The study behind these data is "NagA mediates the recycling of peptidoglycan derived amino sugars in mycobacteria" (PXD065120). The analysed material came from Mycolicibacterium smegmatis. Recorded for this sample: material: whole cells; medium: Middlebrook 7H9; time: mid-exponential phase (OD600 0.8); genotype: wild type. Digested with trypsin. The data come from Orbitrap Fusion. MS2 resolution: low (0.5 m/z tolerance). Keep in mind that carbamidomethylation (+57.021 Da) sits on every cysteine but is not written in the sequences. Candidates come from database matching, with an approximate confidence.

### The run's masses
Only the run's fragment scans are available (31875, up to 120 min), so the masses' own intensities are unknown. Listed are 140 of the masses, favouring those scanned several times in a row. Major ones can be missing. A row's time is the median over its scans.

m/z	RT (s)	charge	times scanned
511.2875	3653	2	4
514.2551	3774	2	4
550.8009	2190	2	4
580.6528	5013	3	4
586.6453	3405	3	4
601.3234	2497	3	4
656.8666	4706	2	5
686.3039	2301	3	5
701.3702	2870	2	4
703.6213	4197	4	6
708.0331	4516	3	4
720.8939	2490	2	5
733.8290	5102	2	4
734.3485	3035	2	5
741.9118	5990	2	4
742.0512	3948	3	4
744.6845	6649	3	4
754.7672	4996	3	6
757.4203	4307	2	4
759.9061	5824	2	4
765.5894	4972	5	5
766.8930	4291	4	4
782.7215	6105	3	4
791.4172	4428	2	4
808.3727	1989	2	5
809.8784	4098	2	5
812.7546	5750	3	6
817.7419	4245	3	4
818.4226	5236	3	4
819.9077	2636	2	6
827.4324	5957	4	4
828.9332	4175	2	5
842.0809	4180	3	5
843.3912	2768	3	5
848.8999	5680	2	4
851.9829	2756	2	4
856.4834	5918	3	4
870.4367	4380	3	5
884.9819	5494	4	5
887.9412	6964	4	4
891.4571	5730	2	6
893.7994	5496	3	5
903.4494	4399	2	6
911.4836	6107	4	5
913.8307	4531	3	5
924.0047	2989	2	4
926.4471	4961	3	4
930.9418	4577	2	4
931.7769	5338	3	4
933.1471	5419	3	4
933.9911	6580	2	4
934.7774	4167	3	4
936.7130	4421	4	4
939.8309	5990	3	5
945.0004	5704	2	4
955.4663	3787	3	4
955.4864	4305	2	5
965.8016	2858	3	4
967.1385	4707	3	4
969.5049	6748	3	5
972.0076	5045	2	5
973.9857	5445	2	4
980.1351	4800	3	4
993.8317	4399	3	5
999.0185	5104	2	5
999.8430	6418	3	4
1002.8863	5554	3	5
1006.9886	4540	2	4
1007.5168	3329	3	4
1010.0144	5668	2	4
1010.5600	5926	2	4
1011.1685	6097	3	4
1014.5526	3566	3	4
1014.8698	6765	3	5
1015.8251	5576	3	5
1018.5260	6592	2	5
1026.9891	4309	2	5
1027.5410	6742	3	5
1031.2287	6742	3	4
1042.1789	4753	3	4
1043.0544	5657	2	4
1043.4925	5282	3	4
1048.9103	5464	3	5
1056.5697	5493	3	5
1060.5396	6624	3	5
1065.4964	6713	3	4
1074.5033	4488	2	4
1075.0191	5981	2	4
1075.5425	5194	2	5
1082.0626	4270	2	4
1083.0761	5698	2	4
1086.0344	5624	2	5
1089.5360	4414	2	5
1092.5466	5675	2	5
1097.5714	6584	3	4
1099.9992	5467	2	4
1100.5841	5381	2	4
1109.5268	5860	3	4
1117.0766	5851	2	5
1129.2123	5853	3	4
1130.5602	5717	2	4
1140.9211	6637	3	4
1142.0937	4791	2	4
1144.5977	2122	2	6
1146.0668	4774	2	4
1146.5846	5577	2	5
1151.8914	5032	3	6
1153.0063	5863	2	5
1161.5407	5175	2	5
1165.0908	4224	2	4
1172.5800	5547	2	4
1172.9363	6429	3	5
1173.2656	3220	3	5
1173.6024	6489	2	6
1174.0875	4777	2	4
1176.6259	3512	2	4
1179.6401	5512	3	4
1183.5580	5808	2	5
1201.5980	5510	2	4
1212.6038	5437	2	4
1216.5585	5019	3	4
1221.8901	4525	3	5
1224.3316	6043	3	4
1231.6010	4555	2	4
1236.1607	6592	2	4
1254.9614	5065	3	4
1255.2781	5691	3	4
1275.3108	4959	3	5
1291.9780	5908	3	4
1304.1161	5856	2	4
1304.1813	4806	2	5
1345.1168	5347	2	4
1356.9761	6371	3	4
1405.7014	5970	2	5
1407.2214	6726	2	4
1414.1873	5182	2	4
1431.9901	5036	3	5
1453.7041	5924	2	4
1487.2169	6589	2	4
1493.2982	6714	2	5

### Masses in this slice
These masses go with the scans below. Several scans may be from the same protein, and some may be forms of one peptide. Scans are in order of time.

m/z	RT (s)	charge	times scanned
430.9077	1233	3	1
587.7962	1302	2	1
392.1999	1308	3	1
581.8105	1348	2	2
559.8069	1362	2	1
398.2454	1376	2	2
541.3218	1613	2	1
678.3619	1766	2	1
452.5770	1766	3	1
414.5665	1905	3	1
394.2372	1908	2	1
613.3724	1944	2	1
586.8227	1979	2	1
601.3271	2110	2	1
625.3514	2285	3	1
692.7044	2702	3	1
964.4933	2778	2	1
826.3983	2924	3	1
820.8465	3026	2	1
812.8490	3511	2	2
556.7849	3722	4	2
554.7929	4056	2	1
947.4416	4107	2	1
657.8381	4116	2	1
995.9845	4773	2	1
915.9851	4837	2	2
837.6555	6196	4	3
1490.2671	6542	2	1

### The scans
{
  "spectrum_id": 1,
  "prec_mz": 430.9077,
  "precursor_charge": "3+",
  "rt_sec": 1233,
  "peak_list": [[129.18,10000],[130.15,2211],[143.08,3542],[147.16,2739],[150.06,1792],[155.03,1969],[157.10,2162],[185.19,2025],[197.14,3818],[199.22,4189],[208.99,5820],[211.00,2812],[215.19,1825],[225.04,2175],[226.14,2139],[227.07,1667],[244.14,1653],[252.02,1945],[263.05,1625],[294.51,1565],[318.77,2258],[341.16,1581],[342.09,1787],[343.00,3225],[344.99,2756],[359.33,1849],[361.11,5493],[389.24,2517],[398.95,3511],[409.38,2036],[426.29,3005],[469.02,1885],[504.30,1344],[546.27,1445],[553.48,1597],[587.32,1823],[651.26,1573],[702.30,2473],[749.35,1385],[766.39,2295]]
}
Assignment: KIIAVDM(+15.99)DNKK (very high, 99%)
Fragment annotation:
129.18	y1-H2O
147.16	y1
389.24	y3
409.38	b4-NH3
426.29	b4
469.02	y8^2
504.30	y4
651.26	y5
766.39	y6

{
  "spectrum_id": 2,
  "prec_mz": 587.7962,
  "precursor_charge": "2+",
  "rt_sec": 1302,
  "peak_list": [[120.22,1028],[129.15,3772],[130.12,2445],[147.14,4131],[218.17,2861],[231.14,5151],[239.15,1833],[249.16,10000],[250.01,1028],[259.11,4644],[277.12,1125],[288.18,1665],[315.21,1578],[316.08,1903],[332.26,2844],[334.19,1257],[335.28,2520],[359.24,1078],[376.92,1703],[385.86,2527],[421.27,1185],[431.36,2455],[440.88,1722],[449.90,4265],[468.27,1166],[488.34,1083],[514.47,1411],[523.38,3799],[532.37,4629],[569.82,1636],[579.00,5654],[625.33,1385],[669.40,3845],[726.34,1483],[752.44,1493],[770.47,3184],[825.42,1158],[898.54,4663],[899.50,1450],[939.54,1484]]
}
Assignment: EFGATHTVNAK (very high, 99%)
Fragment annotation:
120.22	immonium F
129.15	y1-H2O
147.14	y1
218.17	y2
249.16	a2
259.11	b2-H2O
277.12	b2
315.21	y3-NH3
316.08	b3-H2O
332.26	y3
334.19	b3
335.28	y6^2
376.92	y7-H2O^2
385.86	y7^2
421.27	y8^2
431.36	y4
449.90	y9^2
488.34	b5-H2O
523.38	y10^2
532.37	y5
579.00	prec-H2O^2
625.33	b6-H2O
669.40	y6
726.34	b7-H2O
752.44	y7-H2O
770.47	y7
825.42	b8-H2O
898.54	y9
899.50	y9 isotope
939.54	b9-H2O

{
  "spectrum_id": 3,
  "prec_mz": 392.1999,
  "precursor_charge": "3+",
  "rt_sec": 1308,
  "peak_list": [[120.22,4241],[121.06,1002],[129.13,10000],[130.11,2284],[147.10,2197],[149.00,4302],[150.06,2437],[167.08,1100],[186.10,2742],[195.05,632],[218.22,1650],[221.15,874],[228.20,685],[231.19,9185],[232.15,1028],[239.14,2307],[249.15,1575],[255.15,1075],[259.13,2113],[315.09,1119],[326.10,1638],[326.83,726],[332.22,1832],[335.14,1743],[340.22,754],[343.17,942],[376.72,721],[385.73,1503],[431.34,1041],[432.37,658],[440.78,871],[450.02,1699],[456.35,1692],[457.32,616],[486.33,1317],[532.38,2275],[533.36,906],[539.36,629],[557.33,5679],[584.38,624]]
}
The same neutral mass as scan 2, in a different charge state and at about the same time. Recurring here: scan 2's y1, y2, y3, y4, y5, y7^2 and y9^2.
Assignment: EFGATHTVNAK (very high, 99%)
Fragment annotation:
120.22	immonium F
129.13	y1-H2O
147.10	y1
218.22	y2
249.15	a2
259.13	b2-H2O
332.22	y3
376.72	y7-H2O^2
385.73	y7^2
431.34	y4
450.02	y9^2
532.38	y5
533.36	y5 isotope

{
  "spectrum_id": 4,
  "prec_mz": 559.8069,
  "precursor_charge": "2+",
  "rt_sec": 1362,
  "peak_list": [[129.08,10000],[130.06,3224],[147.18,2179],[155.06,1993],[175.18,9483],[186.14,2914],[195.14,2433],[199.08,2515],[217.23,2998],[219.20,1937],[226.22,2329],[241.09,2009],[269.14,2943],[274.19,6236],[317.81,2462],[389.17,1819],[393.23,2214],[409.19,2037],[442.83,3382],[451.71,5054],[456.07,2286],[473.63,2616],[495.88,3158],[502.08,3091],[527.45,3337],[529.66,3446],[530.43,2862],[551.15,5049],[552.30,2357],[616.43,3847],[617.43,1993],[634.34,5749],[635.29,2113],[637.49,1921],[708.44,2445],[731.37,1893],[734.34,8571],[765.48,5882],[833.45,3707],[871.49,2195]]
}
Assignment: TDHGALLVHR (very high, 99%)
Fragment annotation:
175.18	y1
199.08	b2-H2O
217.23	b2
393.23	b4-H2O
451.71	y8^2
551.15	prec-H2O^2
637.49	y5
708.44	b7 or y6
765.48	y7

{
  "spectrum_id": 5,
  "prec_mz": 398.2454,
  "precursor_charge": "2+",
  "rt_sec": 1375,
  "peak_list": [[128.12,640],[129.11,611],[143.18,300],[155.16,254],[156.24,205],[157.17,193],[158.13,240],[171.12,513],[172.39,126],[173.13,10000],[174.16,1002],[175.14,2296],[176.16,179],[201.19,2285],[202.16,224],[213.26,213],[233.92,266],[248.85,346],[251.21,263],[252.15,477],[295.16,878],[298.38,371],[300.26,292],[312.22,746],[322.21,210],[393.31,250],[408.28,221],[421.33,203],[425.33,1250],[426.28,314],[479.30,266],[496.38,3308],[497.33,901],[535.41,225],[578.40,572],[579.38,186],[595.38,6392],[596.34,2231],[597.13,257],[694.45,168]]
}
Assignment: none found

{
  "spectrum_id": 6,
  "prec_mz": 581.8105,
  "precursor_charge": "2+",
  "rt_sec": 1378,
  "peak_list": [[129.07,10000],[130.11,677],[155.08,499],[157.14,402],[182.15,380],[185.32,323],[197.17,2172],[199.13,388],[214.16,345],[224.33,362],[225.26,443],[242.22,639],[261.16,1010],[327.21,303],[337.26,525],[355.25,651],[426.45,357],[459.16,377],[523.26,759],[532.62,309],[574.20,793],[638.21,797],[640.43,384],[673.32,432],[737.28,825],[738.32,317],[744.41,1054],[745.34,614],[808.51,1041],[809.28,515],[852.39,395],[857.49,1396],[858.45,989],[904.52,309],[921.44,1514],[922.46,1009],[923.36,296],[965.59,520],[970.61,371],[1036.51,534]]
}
Against scan 1, this peptide measures about 128.09 Da lighter. Shared peaks include that scan's b4. Moved by the same mass: scan 1's y3 to 261.16 (y2 here), y5 to 523.26 (y4 here), y6 to 638.21 (y5 here).
Assignment: KIIAVDM(+15.99)DNK (very high, 99%)
Fragment annotation:
129.07	y1-H2O
214.16	a2
224.33	b2-H2O
225.26	b2-NH3
242.22	b2
261.16	y2
327.21	a3
337.26	b3-H2O
355.25	b3
426.45	b4
523.26	y4
638.21	y5
640.43	b6
737.28	y6
738.32	y6 isotope
808.51	y7
921.44	y8
922.46	y8 isotope

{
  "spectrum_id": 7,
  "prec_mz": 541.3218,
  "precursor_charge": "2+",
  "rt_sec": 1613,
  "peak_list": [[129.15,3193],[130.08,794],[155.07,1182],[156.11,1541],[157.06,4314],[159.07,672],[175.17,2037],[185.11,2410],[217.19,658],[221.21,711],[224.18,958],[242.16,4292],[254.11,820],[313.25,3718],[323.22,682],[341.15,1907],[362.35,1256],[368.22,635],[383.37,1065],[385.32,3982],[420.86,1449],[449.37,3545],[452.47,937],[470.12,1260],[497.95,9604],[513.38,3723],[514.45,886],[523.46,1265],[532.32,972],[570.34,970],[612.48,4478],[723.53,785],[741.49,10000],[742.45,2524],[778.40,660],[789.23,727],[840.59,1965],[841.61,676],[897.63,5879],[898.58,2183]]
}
Assignment: SPGVEVKPLR (very high, 99%)
Fragment annotation:
157.06	a2
175.17	y1
185.11	b2
224.18	b3-H2O
242.16	b3
313.25	a4
323.22	b4-H2O
341.15	b4
362.35	y6-H2O^2
368.22	y3-NH3
385.32	y3
420.86	y7^2
449.37	y8^2
470.12	b5
497.95	y9^2
513.38	y4
514.45	y4 isotope
532.32	prec-H2O^2
612.48	y5
723.53	y6-H2O
741.49	y6
742.45	y6 isotope
840.59	y7
841.61	y7 isotope
897.63	y8
898.58	y8 isotope

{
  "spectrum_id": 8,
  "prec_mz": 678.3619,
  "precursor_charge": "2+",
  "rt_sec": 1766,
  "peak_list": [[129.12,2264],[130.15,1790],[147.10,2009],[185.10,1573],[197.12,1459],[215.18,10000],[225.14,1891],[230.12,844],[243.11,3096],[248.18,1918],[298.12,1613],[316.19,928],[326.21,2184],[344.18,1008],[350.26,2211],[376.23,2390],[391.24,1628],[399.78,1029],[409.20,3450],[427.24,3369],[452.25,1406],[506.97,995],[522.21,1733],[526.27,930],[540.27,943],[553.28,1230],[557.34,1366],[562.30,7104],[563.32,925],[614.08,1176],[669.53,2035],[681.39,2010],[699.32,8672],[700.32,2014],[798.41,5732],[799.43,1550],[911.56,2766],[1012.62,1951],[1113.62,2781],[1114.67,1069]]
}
Assignment: ELTTLVHGEGATK (very high, 99%)
Fragment annotation:
129.12	y1-H2O
147.10	y1
215.18	a2
225.14	b2-H2O
230.12	y2-H2O
243.11	b2
248.18	y2
316.19	a3
326.21	b3-H2O
344.18	b3
350.26	y7^2
376.23	y4
399.78	y8^2
427.24	b4-H2O
506.97	y10^2
540.27	b5-H2O
557.34	y11^2
562.30	y6
563.32	y6 isotope
614.08	y12^2
669.53	prec-H2O^2
681.39	y7-H2O
699.32	y7
700.32	y7 isotope
798.41	y8
799.43	y8 isotope
911.56	y9
1012.62	y10
1113.62	y11
1114.67	y11 isotope

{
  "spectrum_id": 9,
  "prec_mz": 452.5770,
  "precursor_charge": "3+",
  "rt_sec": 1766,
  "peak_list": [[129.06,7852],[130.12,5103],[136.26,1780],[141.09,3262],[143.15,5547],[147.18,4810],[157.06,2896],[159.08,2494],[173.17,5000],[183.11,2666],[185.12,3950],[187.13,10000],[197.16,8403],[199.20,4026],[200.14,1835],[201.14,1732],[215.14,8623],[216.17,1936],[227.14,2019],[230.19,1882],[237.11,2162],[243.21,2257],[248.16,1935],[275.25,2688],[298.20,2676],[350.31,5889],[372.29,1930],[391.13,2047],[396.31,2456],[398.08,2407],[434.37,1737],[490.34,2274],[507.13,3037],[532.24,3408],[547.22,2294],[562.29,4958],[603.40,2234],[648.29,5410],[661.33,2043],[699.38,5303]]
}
The same neutral mass as scan 8, at another charge and at about the same time. Recurring here: scan 8's b2, y1, y2, y6, y7, y7^2 and y10^2.
Assignment: ELTTLVHGEGATK (very high, 99%)
Fragment annotation:
129.06	y1-H2O
147.18	y1
215.14	a2
230.19	y2-H2O
243.21	b2
248.16	y2
350.31	y7^2
372.29	y11^3
398.08	b7^2
507.13	y10^2
562.29	y6
699.38	y7

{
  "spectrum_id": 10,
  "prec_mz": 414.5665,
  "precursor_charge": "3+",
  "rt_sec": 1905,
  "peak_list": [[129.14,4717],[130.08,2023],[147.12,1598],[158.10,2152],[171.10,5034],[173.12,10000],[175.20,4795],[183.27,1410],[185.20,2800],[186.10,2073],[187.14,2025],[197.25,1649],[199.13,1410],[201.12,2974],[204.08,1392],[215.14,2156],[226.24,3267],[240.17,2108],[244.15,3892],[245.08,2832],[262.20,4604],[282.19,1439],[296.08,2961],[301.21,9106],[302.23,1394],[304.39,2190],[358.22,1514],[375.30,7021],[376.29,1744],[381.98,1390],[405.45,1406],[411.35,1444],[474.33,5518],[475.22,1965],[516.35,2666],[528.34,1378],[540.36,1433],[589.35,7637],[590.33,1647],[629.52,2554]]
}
Assignment: PKGQELDVLSR (very high, 99%)
Fragment annotation:
158.10	y1-NH3
175.20	y1
226.24	b2
262.20	y2
358.22	y3-NH3
375.30	y3
376.29	y3 isotope
411.35	b4
474.33	y4
475.22	y4 isotope
540.36	b5
589.35	y5
590.33	y5 isotope

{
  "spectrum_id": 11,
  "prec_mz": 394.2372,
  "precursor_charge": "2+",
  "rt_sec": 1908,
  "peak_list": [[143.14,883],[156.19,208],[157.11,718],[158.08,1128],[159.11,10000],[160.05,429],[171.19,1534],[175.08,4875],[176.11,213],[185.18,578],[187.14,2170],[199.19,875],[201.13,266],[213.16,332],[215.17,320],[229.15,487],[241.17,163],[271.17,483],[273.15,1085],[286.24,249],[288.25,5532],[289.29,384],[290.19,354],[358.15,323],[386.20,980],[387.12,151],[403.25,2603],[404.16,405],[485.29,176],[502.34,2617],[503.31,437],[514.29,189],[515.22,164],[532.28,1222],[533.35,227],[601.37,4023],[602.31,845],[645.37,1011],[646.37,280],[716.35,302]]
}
Assignment: SVVVLDR (very high, 99%)
Fragment annotation:
157.11	y1-H2O
158.08	y1-NH3
159.11	a2
175.08	y1
187.14	b2
273.15	y2-NH3
286.24	b3
290.19	y2
386.20	y3-NH3
387.12	y3-NH3 isotope
403.25	y3
404.16	y3 isotope
485.29	y4-NH3
502.34	y4
503.31	y4 isotope
601.37	y5
602.31	y5 isotope

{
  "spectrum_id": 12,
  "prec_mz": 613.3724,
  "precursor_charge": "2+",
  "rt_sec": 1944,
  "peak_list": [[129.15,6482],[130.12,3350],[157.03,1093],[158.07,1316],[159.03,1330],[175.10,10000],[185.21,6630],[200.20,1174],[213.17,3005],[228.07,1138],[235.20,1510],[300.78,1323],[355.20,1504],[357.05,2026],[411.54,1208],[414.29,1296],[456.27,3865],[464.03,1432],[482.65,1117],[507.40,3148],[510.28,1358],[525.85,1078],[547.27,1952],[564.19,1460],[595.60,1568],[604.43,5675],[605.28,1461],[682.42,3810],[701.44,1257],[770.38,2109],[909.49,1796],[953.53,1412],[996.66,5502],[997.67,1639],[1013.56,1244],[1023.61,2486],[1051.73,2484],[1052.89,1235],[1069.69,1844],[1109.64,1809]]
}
Assignment: VLSNLSRPLAR (very high, 99%)
Fragment annotation:
157.03	y1-H2O
158.07	y1-NH3
175.10	y1
185.21	a2
213.17	b2
228.07	y2-H2O
414.29	b4
456.27	y4
464.03	y8^2
507.40	y9^2
510.28	b5-NH3
604.43	prec-H2O^2
682.42	y6-NH3
770.38	b7
909.49	y8-NH3
1013.56	y9
1023.61	a10
1051.73	b10
1052.89	b10 isotope
1109.64	y10-NH3

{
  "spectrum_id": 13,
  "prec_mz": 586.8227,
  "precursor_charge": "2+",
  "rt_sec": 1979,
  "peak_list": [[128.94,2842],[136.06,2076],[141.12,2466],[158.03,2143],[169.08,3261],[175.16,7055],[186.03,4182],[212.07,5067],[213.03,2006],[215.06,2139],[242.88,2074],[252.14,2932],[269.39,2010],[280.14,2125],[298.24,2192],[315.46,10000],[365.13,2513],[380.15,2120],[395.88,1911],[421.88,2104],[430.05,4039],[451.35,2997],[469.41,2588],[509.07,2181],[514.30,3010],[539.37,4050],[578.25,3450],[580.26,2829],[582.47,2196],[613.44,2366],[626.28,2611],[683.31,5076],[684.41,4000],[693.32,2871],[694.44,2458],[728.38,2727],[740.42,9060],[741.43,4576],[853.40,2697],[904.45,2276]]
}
Assignment: GQELDVLSRR (high, 90%)
Fragment annotation:
158.03	a2 or y1-NH3
169.08	b2-NH3
175.16	y1
186.03	b2
298.24	b3-NH3
315.46	b3 or y5^2
430.05	y7^2
578.25	prec-H2O^2
613.44	y5-NH3
728.38	y6-NH3

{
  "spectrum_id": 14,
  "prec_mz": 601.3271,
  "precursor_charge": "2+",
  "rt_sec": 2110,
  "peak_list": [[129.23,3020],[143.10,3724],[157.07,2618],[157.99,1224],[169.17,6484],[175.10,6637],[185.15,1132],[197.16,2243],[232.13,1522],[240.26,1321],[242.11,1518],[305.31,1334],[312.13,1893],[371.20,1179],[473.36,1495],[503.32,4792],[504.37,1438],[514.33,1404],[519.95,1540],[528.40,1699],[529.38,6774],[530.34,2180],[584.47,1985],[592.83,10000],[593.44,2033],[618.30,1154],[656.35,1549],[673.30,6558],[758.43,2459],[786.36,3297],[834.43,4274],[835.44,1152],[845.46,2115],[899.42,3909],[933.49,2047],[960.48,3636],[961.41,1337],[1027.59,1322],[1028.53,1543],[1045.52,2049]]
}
Assignment: RQCLDLLQR (very high, 99%)
Fragment annotation:
129.23	a1
157.07	y1-H2O
175.10	y1
514.33	b8^2 or y8-H2O^2
529.38	y4
530.34	y4 isotope
656.35	b5-NH3
673.30	b5
786.36	b6
899.42	b7
1027.59	b8
1028.53	y8-NH3
1045.52	y8

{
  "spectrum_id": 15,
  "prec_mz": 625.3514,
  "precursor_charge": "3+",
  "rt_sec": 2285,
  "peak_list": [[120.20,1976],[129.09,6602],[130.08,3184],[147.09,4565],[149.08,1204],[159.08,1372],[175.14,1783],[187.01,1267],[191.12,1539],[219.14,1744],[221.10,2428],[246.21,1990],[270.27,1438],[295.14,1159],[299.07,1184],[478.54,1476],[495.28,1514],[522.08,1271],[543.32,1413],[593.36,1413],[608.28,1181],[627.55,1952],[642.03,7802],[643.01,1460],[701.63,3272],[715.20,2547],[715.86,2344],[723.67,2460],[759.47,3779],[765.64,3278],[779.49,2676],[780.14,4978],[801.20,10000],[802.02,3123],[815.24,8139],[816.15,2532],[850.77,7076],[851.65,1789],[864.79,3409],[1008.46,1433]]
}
Assignment: IREQFGRPIGQFQAVK (high, 90%)
Fragment annotation:
120.20	immonium F
129.09	y1-H2O
147.09	y1
159.08	y3^2
246.21	y2
270.27	b2
642.03	b11^2
715.20	b12^2
759.47	y7-H2O
779.49	b13^2
815.24	b14^2
864.79	b15^2

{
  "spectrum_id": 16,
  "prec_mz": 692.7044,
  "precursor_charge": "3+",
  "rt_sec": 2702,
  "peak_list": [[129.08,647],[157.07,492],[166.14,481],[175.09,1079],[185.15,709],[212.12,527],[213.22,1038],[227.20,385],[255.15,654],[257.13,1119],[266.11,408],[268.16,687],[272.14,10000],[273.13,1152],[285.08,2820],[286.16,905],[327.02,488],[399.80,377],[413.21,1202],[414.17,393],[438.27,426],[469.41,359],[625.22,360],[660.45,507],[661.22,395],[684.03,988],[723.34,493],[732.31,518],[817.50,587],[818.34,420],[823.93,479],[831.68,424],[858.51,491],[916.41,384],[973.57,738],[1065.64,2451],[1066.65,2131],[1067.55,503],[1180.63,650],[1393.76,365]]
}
Assignment: FHQLVDPLVARPGATSDPR (high, 85%) / something unlisted (very low, 15%)
Fragment annotation:
157.07	y1-H2O
175.09	y1
255.15	y2-NH3
257.13	a2
272.14	y2
285.08	b2
413.21	b3
414.17	b3 isotope
625.22	b5
723.34	b6-NH3

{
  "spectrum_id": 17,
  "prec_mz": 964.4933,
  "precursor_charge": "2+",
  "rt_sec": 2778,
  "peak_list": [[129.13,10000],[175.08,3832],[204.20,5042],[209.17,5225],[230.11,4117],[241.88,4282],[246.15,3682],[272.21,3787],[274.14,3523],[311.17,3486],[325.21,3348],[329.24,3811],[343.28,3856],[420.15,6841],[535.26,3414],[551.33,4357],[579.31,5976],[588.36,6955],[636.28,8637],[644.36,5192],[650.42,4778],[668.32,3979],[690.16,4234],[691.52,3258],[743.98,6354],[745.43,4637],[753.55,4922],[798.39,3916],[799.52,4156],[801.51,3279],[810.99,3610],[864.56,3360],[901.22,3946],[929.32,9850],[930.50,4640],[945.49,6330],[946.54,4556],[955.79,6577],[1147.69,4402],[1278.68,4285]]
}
Assignment: IGATVHAMTTPLVTDSEGK (very high, 99%)
Fragment annotation:
129.13	y1-H2O
204.20	y2
325.21	b4-H2O
343.28	b4
420.15	y4
535.26	y5
579.31	b6
636.28	y6
650.42	b7
743.98	y14^2
945.49	y9
946.54	y9 isotope
955.79	prec-H2O^2
1147.69	y11
1278.68	y12

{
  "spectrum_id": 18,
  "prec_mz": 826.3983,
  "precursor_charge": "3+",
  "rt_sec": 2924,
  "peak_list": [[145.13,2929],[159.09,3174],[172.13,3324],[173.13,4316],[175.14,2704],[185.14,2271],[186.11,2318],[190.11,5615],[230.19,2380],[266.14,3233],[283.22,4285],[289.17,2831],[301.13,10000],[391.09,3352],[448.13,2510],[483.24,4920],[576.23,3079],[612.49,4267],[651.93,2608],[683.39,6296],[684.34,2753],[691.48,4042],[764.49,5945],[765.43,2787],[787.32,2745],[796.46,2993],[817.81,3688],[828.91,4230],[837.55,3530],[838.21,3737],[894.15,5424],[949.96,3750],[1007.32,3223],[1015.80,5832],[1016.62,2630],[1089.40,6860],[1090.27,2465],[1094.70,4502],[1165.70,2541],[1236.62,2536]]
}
Assignment: DGQFDQIEQNHAGQLIAEGHAAK (very high, 99%)
Fragment annotation:
145.13	a2 or y3^2
173.13	b2
289.17	y3
301.13	b3
448.13	b4
483.24	y5
612.49	y6
651.93	y13^2
683.39	y7
684.34	y7 isotope
787.32	b7-NH3
796.46	y8
837.55	y16^2
894.15	y17^2
1015.80	y19^2
1089.40	y20^2
1094.70	y11
1165.70	y12

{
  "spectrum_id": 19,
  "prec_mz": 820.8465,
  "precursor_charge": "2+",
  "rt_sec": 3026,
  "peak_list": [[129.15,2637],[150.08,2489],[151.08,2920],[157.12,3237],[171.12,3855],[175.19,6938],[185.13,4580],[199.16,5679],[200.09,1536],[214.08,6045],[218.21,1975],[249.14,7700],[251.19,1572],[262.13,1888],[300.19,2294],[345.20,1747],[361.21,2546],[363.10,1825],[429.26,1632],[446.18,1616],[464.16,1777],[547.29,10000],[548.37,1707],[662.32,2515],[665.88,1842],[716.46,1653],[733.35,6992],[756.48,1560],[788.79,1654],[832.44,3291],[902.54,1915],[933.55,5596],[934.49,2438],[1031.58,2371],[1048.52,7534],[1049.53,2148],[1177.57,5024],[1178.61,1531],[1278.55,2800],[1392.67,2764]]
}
Assignment: TM(+15.99)NTEDTVADWADR (very high, 99%)
Fragment annotation:
157.12	y1-H2O
175.19	y1
249.14	b2
345.20	b3-H2O
361.21	y3
363.10	b3
446.18	b4-H2O
464.16	b4
547.29	y4
548.37	y4 isotope
662.32	y5
733.35	y6
832.44	y7
933.55	y8
934.49	y8 isotope
1031.58	y9-NH3
1048.52	y9
1049.53	y9 isotope
1177.57	y10
1178.61	y10 isotope
1278.55	y11
1392.67	y12

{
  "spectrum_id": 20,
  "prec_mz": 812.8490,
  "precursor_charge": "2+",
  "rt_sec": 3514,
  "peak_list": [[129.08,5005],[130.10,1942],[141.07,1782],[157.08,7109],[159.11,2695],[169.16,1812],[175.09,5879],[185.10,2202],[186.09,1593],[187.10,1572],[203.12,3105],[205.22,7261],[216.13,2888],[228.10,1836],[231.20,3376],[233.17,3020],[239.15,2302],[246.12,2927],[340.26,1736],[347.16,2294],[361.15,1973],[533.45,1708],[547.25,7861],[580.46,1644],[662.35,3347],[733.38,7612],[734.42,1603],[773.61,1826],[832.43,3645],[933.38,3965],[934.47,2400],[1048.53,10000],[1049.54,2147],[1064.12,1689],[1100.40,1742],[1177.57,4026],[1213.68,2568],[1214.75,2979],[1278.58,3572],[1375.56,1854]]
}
Against scan 19, this peptide measures about 15.99 Da lighter. The peaks in common include scan 19's y4, y5, y6, y7, y8, y9, y10 and y11. Shifted by that mass: that scan's b2 to 233.17, b3 to 347.16.
Assignment: TMNTEDTVADWADR (very high, 99%)
Fragment annotation:
157.08	y1-H2O
159.11	immonium W
175.09	y1
205.22	a2
216.13	b2-NH3
233.17	b2
347.16	b3
361.15	y3
547.25	y4
580.46	y10-H2O^2
662.35	y5
733.38	y6
734.42	y6 isotope
832.43	y7
933.38	y8
934.47	y8 isotope
1048.53	y9
1049.54	y9 isotope
1177.57	y10
1278.58	y11
1375.56	y12-NH3

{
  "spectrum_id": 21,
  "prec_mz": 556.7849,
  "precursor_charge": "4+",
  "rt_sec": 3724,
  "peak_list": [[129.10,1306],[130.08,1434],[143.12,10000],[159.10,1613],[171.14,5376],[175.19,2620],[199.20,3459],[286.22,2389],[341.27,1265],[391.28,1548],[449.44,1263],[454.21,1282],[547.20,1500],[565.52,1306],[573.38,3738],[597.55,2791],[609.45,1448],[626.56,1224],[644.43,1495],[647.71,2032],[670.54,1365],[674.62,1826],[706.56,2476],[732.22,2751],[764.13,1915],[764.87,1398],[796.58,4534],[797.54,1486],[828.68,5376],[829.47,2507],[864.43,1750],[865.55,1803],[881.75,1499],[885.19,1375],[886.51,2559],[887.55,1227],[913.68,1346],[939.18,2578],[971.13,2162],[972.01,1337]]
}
Assignment: IGLDGIEDAFHKM(+15.99)HAGEVLR (very high, 99%)
Fragment annotation:
143.12	a2
171.14	b2
175.19	y1
391.28	y7^2
573.38	y5
597.55	y10^2
609.45	y16^3
644.43	y6
706.56	y12^2
764.13	y13^2
828.68	y14^2
885.19	y15^2
913.68	y16^2
971.13	y17^2

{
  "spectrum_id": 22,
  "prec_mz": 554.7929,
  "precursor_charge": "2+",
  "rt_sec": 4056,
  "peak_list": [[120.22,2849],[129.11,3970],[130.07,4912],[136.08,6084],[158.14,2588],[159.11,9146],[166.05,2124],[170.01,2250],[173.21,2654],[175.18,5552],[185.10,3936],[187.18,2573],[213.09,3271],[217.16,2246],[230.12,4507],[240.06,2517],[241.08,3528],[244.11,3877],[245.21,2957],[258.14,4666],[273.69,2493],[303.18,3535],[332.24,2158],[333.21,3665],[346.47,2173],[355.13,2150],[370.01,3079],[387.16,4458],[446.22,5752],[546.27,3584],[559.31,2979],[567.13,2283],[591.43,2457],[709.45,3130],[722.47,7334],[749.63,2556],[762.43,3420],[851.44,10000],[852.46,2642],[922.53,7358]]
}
Assignment: WAEYLLASR (very high, 99%)
Fragment annotation:
136.08	immonium Y
158.14	y1-NH3
175.18	y1
230.12	a2
240.06	b2-H2O
258.14	b2
333.21	y3
387.16	b3
446.22	y4
559.31	y5
722.47	y6
851.44	y7
852.46	y7 isotope
922.53	y8

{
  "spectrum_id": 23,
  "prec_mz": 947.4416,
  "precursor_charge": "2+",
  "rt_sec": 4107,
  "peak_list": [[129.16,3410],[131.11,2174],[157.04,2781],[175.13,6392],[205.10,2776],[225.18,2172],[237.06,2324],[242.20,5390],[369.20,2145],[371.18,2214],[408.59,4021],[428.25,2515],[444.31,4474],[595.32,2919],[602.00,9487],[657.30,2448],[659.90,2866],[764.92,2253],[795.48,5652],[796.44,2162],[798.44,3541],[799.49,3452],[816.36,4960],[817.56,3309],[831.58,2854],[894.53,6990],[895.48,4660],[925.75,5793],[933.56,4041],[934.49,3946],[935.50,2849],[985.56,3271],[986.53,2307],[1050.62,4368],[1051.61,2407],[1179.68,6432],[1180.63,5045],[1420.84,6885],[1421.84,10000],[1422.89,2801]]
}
Assignment: TMNTEDTVADWADRIR (high, 90%)
Fragment annotation:
157.04	y1-H2O
175.13	y1
205.10	a2
444.31	y3
602.00	y10^2
816.36	y6
817.56	y6 isotope
831.58	y14^2

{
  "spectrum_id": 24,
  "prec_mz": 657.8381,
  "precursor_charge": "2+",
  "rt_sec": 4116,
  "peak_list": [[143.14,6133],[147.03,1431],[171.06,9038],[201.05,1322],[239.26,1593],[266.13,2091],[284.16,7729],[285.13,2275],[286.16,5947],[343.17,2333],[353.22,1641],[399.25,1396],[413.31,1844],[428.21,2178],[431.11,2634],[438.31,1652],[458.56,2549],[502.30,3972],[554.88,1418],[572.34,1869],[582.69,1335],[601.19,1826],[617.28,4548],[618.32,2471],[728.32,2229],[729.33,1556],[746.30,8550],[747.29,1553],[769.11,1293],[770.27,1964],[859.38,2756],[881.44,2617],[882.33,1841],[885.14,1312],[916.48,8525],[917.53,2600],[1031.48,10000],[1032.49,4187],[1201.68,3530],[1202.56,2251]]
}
Assignment: IGLDGIEDAFHK (very high, 99%)
Fragment annotation:
143.14	a2
147.03	y1
171.06	b2
266.13	b3-H2O or y2-H2O
284.16	y2 or b3
399.25	b4
413.31	y3-H2O
428.21	a5
431.11	y3
438.31	b5-H2O
502.30	y4
601.19	y11^2
617.28	y5
728.32	y6-H2O
746.30	y6
747.29	y6 isotope
859.38	y7
916.48	y8
917.53	y8 isotope
1031.48	y9
1032.49	y9 isotope
1201.68	y11
1202.56	y11 isotope

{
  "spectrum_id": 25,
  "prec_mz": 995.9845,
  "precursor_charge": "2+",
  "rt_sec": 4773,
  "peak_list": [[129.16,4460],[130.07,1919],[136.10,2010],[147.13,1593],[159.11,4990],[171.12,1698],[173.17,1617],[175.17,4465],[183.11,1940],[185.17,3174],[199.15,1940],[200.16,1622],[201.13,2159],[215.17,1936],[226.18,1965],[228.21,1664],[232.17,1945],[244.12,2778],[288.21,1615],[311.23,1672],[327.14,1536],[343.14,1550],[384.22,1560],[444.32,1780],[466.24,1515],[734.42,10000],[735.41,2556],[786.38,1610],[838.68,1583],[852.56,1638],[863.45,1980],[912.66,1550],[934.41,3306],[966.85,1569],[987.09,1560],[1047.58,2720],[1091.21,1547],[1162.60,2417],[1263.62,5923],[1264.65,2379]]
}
Assignment: LGWSANVTDIAEPGNAYGR (very high, 99%)
Fragment annotation:
136.10	immonium Y
159.11	immonium W
171.12	b2
175.17	y1
215.17	y2-NH3
232.17	y2
444.32	b4
466.24	y4
734.42	y7
735.41	y7 isotope
863.45	y8
934.41	y9
987.09	prec-H2O^2
1047.58	y10
1162.60	y11
1263.62	y12
1264.65	y12 isotope

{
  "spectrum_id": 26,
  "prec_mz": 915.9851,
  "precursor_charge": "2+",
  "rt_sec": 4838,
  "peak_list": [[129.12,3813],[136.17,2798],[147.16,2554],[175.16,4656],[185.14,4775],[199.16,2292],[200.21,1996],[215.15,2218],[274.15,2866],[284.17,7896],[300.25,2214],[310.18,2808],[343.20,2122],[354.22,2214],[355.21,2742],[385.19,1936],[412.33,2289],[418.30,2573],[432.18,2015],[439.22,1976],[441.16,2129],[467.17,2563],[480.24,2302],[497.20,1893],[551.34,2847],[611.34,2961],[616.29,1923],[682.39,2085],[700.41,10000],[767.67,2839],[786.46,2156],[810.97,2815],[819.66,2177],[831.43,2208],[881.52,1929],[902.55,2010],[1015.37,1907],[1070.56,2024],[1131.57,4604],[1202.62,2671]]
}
Assignment: STLLTLAGGDAMPNAAISK (high, 90%)
Fragment annotation:
129.12	y1-H2O
147.16	y1
274.15	a3
284.17	b3-H2O
418.30	y4
611.34	b6-H2O
682.39	b7-H2O or y7-H2O
700.41	y7 or b7
786.46	a9
831.43	y8
902.55	y9
1131.57	y12
1202.62	y13

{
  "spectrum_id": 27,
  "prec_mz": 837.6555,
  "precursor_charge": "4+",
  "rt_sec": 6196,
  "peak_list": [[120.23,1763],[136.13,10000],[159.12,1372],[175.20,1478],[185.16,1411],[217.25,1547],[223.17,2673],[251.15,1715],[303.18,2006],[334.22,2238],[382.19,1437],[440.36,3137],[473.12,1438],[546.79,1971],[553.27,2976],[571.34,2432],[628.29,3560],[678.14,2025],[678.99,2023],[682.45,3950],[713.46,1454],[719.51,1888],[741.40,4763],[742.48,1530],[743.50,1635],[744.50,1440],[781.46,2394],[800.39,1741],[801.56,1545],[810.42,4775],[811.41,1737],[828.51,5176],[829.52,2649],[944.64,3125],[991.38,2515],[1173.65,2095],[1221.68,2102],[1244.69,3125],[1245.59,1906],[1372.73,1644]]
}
Assignment: RLEGDGISYTEFSYMLLQANDYVELHQR (very high, 99%)
Fragment annotation:
120.23	immonium F
136.13	immonium Y
175.20	y1
303.18	y2
440.36	y3
473.12	y7^2
546.79	b10^2
553.27	y4 or b5-H2O
571.34	b5
628.29	b6
682.45	y5
713.46	a7
741.40	b7
742.48	b7 isotope
743.50	y12^2
781.46	y6
828.51	b8
829.52	b8 isotope
944.64	y7
1173.65	y9
1221.68	b11
1244.69	y10
1245.59	y10 isotope
1372.73	y11

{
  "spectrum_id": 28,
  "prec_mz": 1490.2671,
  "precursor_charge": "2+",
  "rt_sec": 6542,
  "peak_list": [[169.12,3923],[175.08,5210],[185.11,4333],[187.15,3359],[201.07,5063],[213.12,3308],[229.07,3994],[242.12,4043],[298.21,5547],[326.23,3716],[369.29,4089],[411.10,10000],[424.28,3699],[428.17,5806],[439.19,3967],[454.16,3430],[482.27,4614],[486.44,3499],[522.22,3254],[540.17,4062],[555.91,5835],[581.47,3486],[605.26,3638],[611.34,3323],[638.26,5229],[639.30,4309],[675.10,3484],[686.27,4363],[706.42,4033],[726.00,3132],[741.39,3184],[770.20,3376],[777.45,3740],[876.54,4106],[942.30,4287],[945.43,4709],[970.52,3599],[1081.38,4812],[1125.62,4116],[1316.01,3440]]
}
Assignment: EAGNGQVAELAPGGPDSIVDLLVATGLSNSK (low, 60%) / something unlisted (low, 40%)
Fragment annotation:
201.07	b2
411.10	b5-H2O
540.17	b6-NH3
605.26	y6
638.26	b7-H2O
706.42	y7
777.45	y8
876.54	y9
970.52	y20^2

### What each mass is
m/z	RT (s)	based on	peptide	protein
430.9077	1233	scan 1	KIIAVDM(+15.99)DNKK	adhE2
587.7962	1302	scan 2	EFGATHTVNAK	adhE2
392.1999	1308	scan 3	EFGATHTVNAK	adhE2
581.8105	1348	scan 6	KIIAVDM(+15.99)DNK	adhE2
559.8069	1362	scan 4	TDHGALLVHR	Glycosyl transferase (A0QSU9)
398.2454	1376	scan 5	no label	-
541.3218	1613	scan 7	SPGVEVKPLR	fadE6
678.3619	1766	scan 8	ELTTLVHGEGATK	tyrS
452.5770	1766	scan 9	ELTTLVHGEGATK	tyrS
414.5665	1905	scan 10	PKGQELDVLSR	Helix-turn-helix motif (A0R2J4)
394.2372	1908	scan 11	SVVVLDR	adhE2
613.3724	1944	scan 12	VLSNLSRPLAR	fadE6
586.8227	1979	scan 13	GQELDVLSRR	Helix-turn-helix motif (A0R2J4)
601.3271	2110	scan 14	RQCLDLLQR	Helix-turn-helix motif (A0R2J4)
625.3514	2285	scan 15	IREQFGRPIGQFQAVK	fadE6
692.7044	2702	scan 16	FHQLVDPLVARPGATSDPR	-
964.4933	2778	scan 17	IGATVHAMTTPLVTDSEGK	tyrS
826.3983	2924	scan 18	DGQFDQIEQNHAGQLIAEGHAAK	fadE6
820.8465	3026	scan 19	TM(+15.99)NTEDTVADWADR	tyrS
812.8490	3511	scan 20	TMNTEDTVADWADR	tyrS
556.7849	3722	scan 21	IGLDGIEDAFHKM(+15.99)HAGEVLR	adhE2
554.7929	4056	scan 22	WAEYLLASR	fadE6
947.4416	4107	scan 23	TMNTEDTVADWADRIR	tyrS
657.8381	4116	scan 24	IGLDGIEDAFHK	adhE2
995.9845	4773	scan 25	LGWSANVTDIAEPGNAYGR	S-adenosyl-L-methionine-dependent methyltransferase (I7FDT1)
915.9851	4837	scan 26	STLLTLAGGDAMPNAAISK	fadE6
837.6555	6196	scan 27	RLEGDGISYTEFSYMLLQANDYVELHQR	tyrS
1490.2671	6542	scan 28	EAGNGQVAELAPGGPDSIVDLLVATGLSNSK (uncertain)	tyrS, if the peptide is right

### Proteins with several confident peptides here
- Scans 1, 2, 3, 6, 11, 21 and 24: 6 peptides of Zinc-dependent alcohol dehydrogenase AdhE2 (adhE2, I7GBX4). These scans cover residues 206-216, 222-232 and 337-363 of its 363 residues.
- Scans 7, 12, 15, 18, 22 and 26: 6 peptides of Acyl-CoA dehydrogenase FadE6 (fadE6, I7FDS5). These scans cover residues 205-215, 243-258, 545-554, 619-641, 647-665 and 699-707 of its 734 residues.
- Scans 8, 9, 17, 19, 20, 23 and 27: 5 peptides of Tyrosine--tRNA ligase (tyrS, A0QYR4). These scans cover residues 95-110, 165-192, 219-237 and 310-322 of its 440 residues. Scan 28 may belong here too.
- Scans 10, 13 and 14: 3 peptides of Helix-turn-helix motif (MSMEG_5136, A0R2J4). These scans cover residues 2-21 of its 150 residues.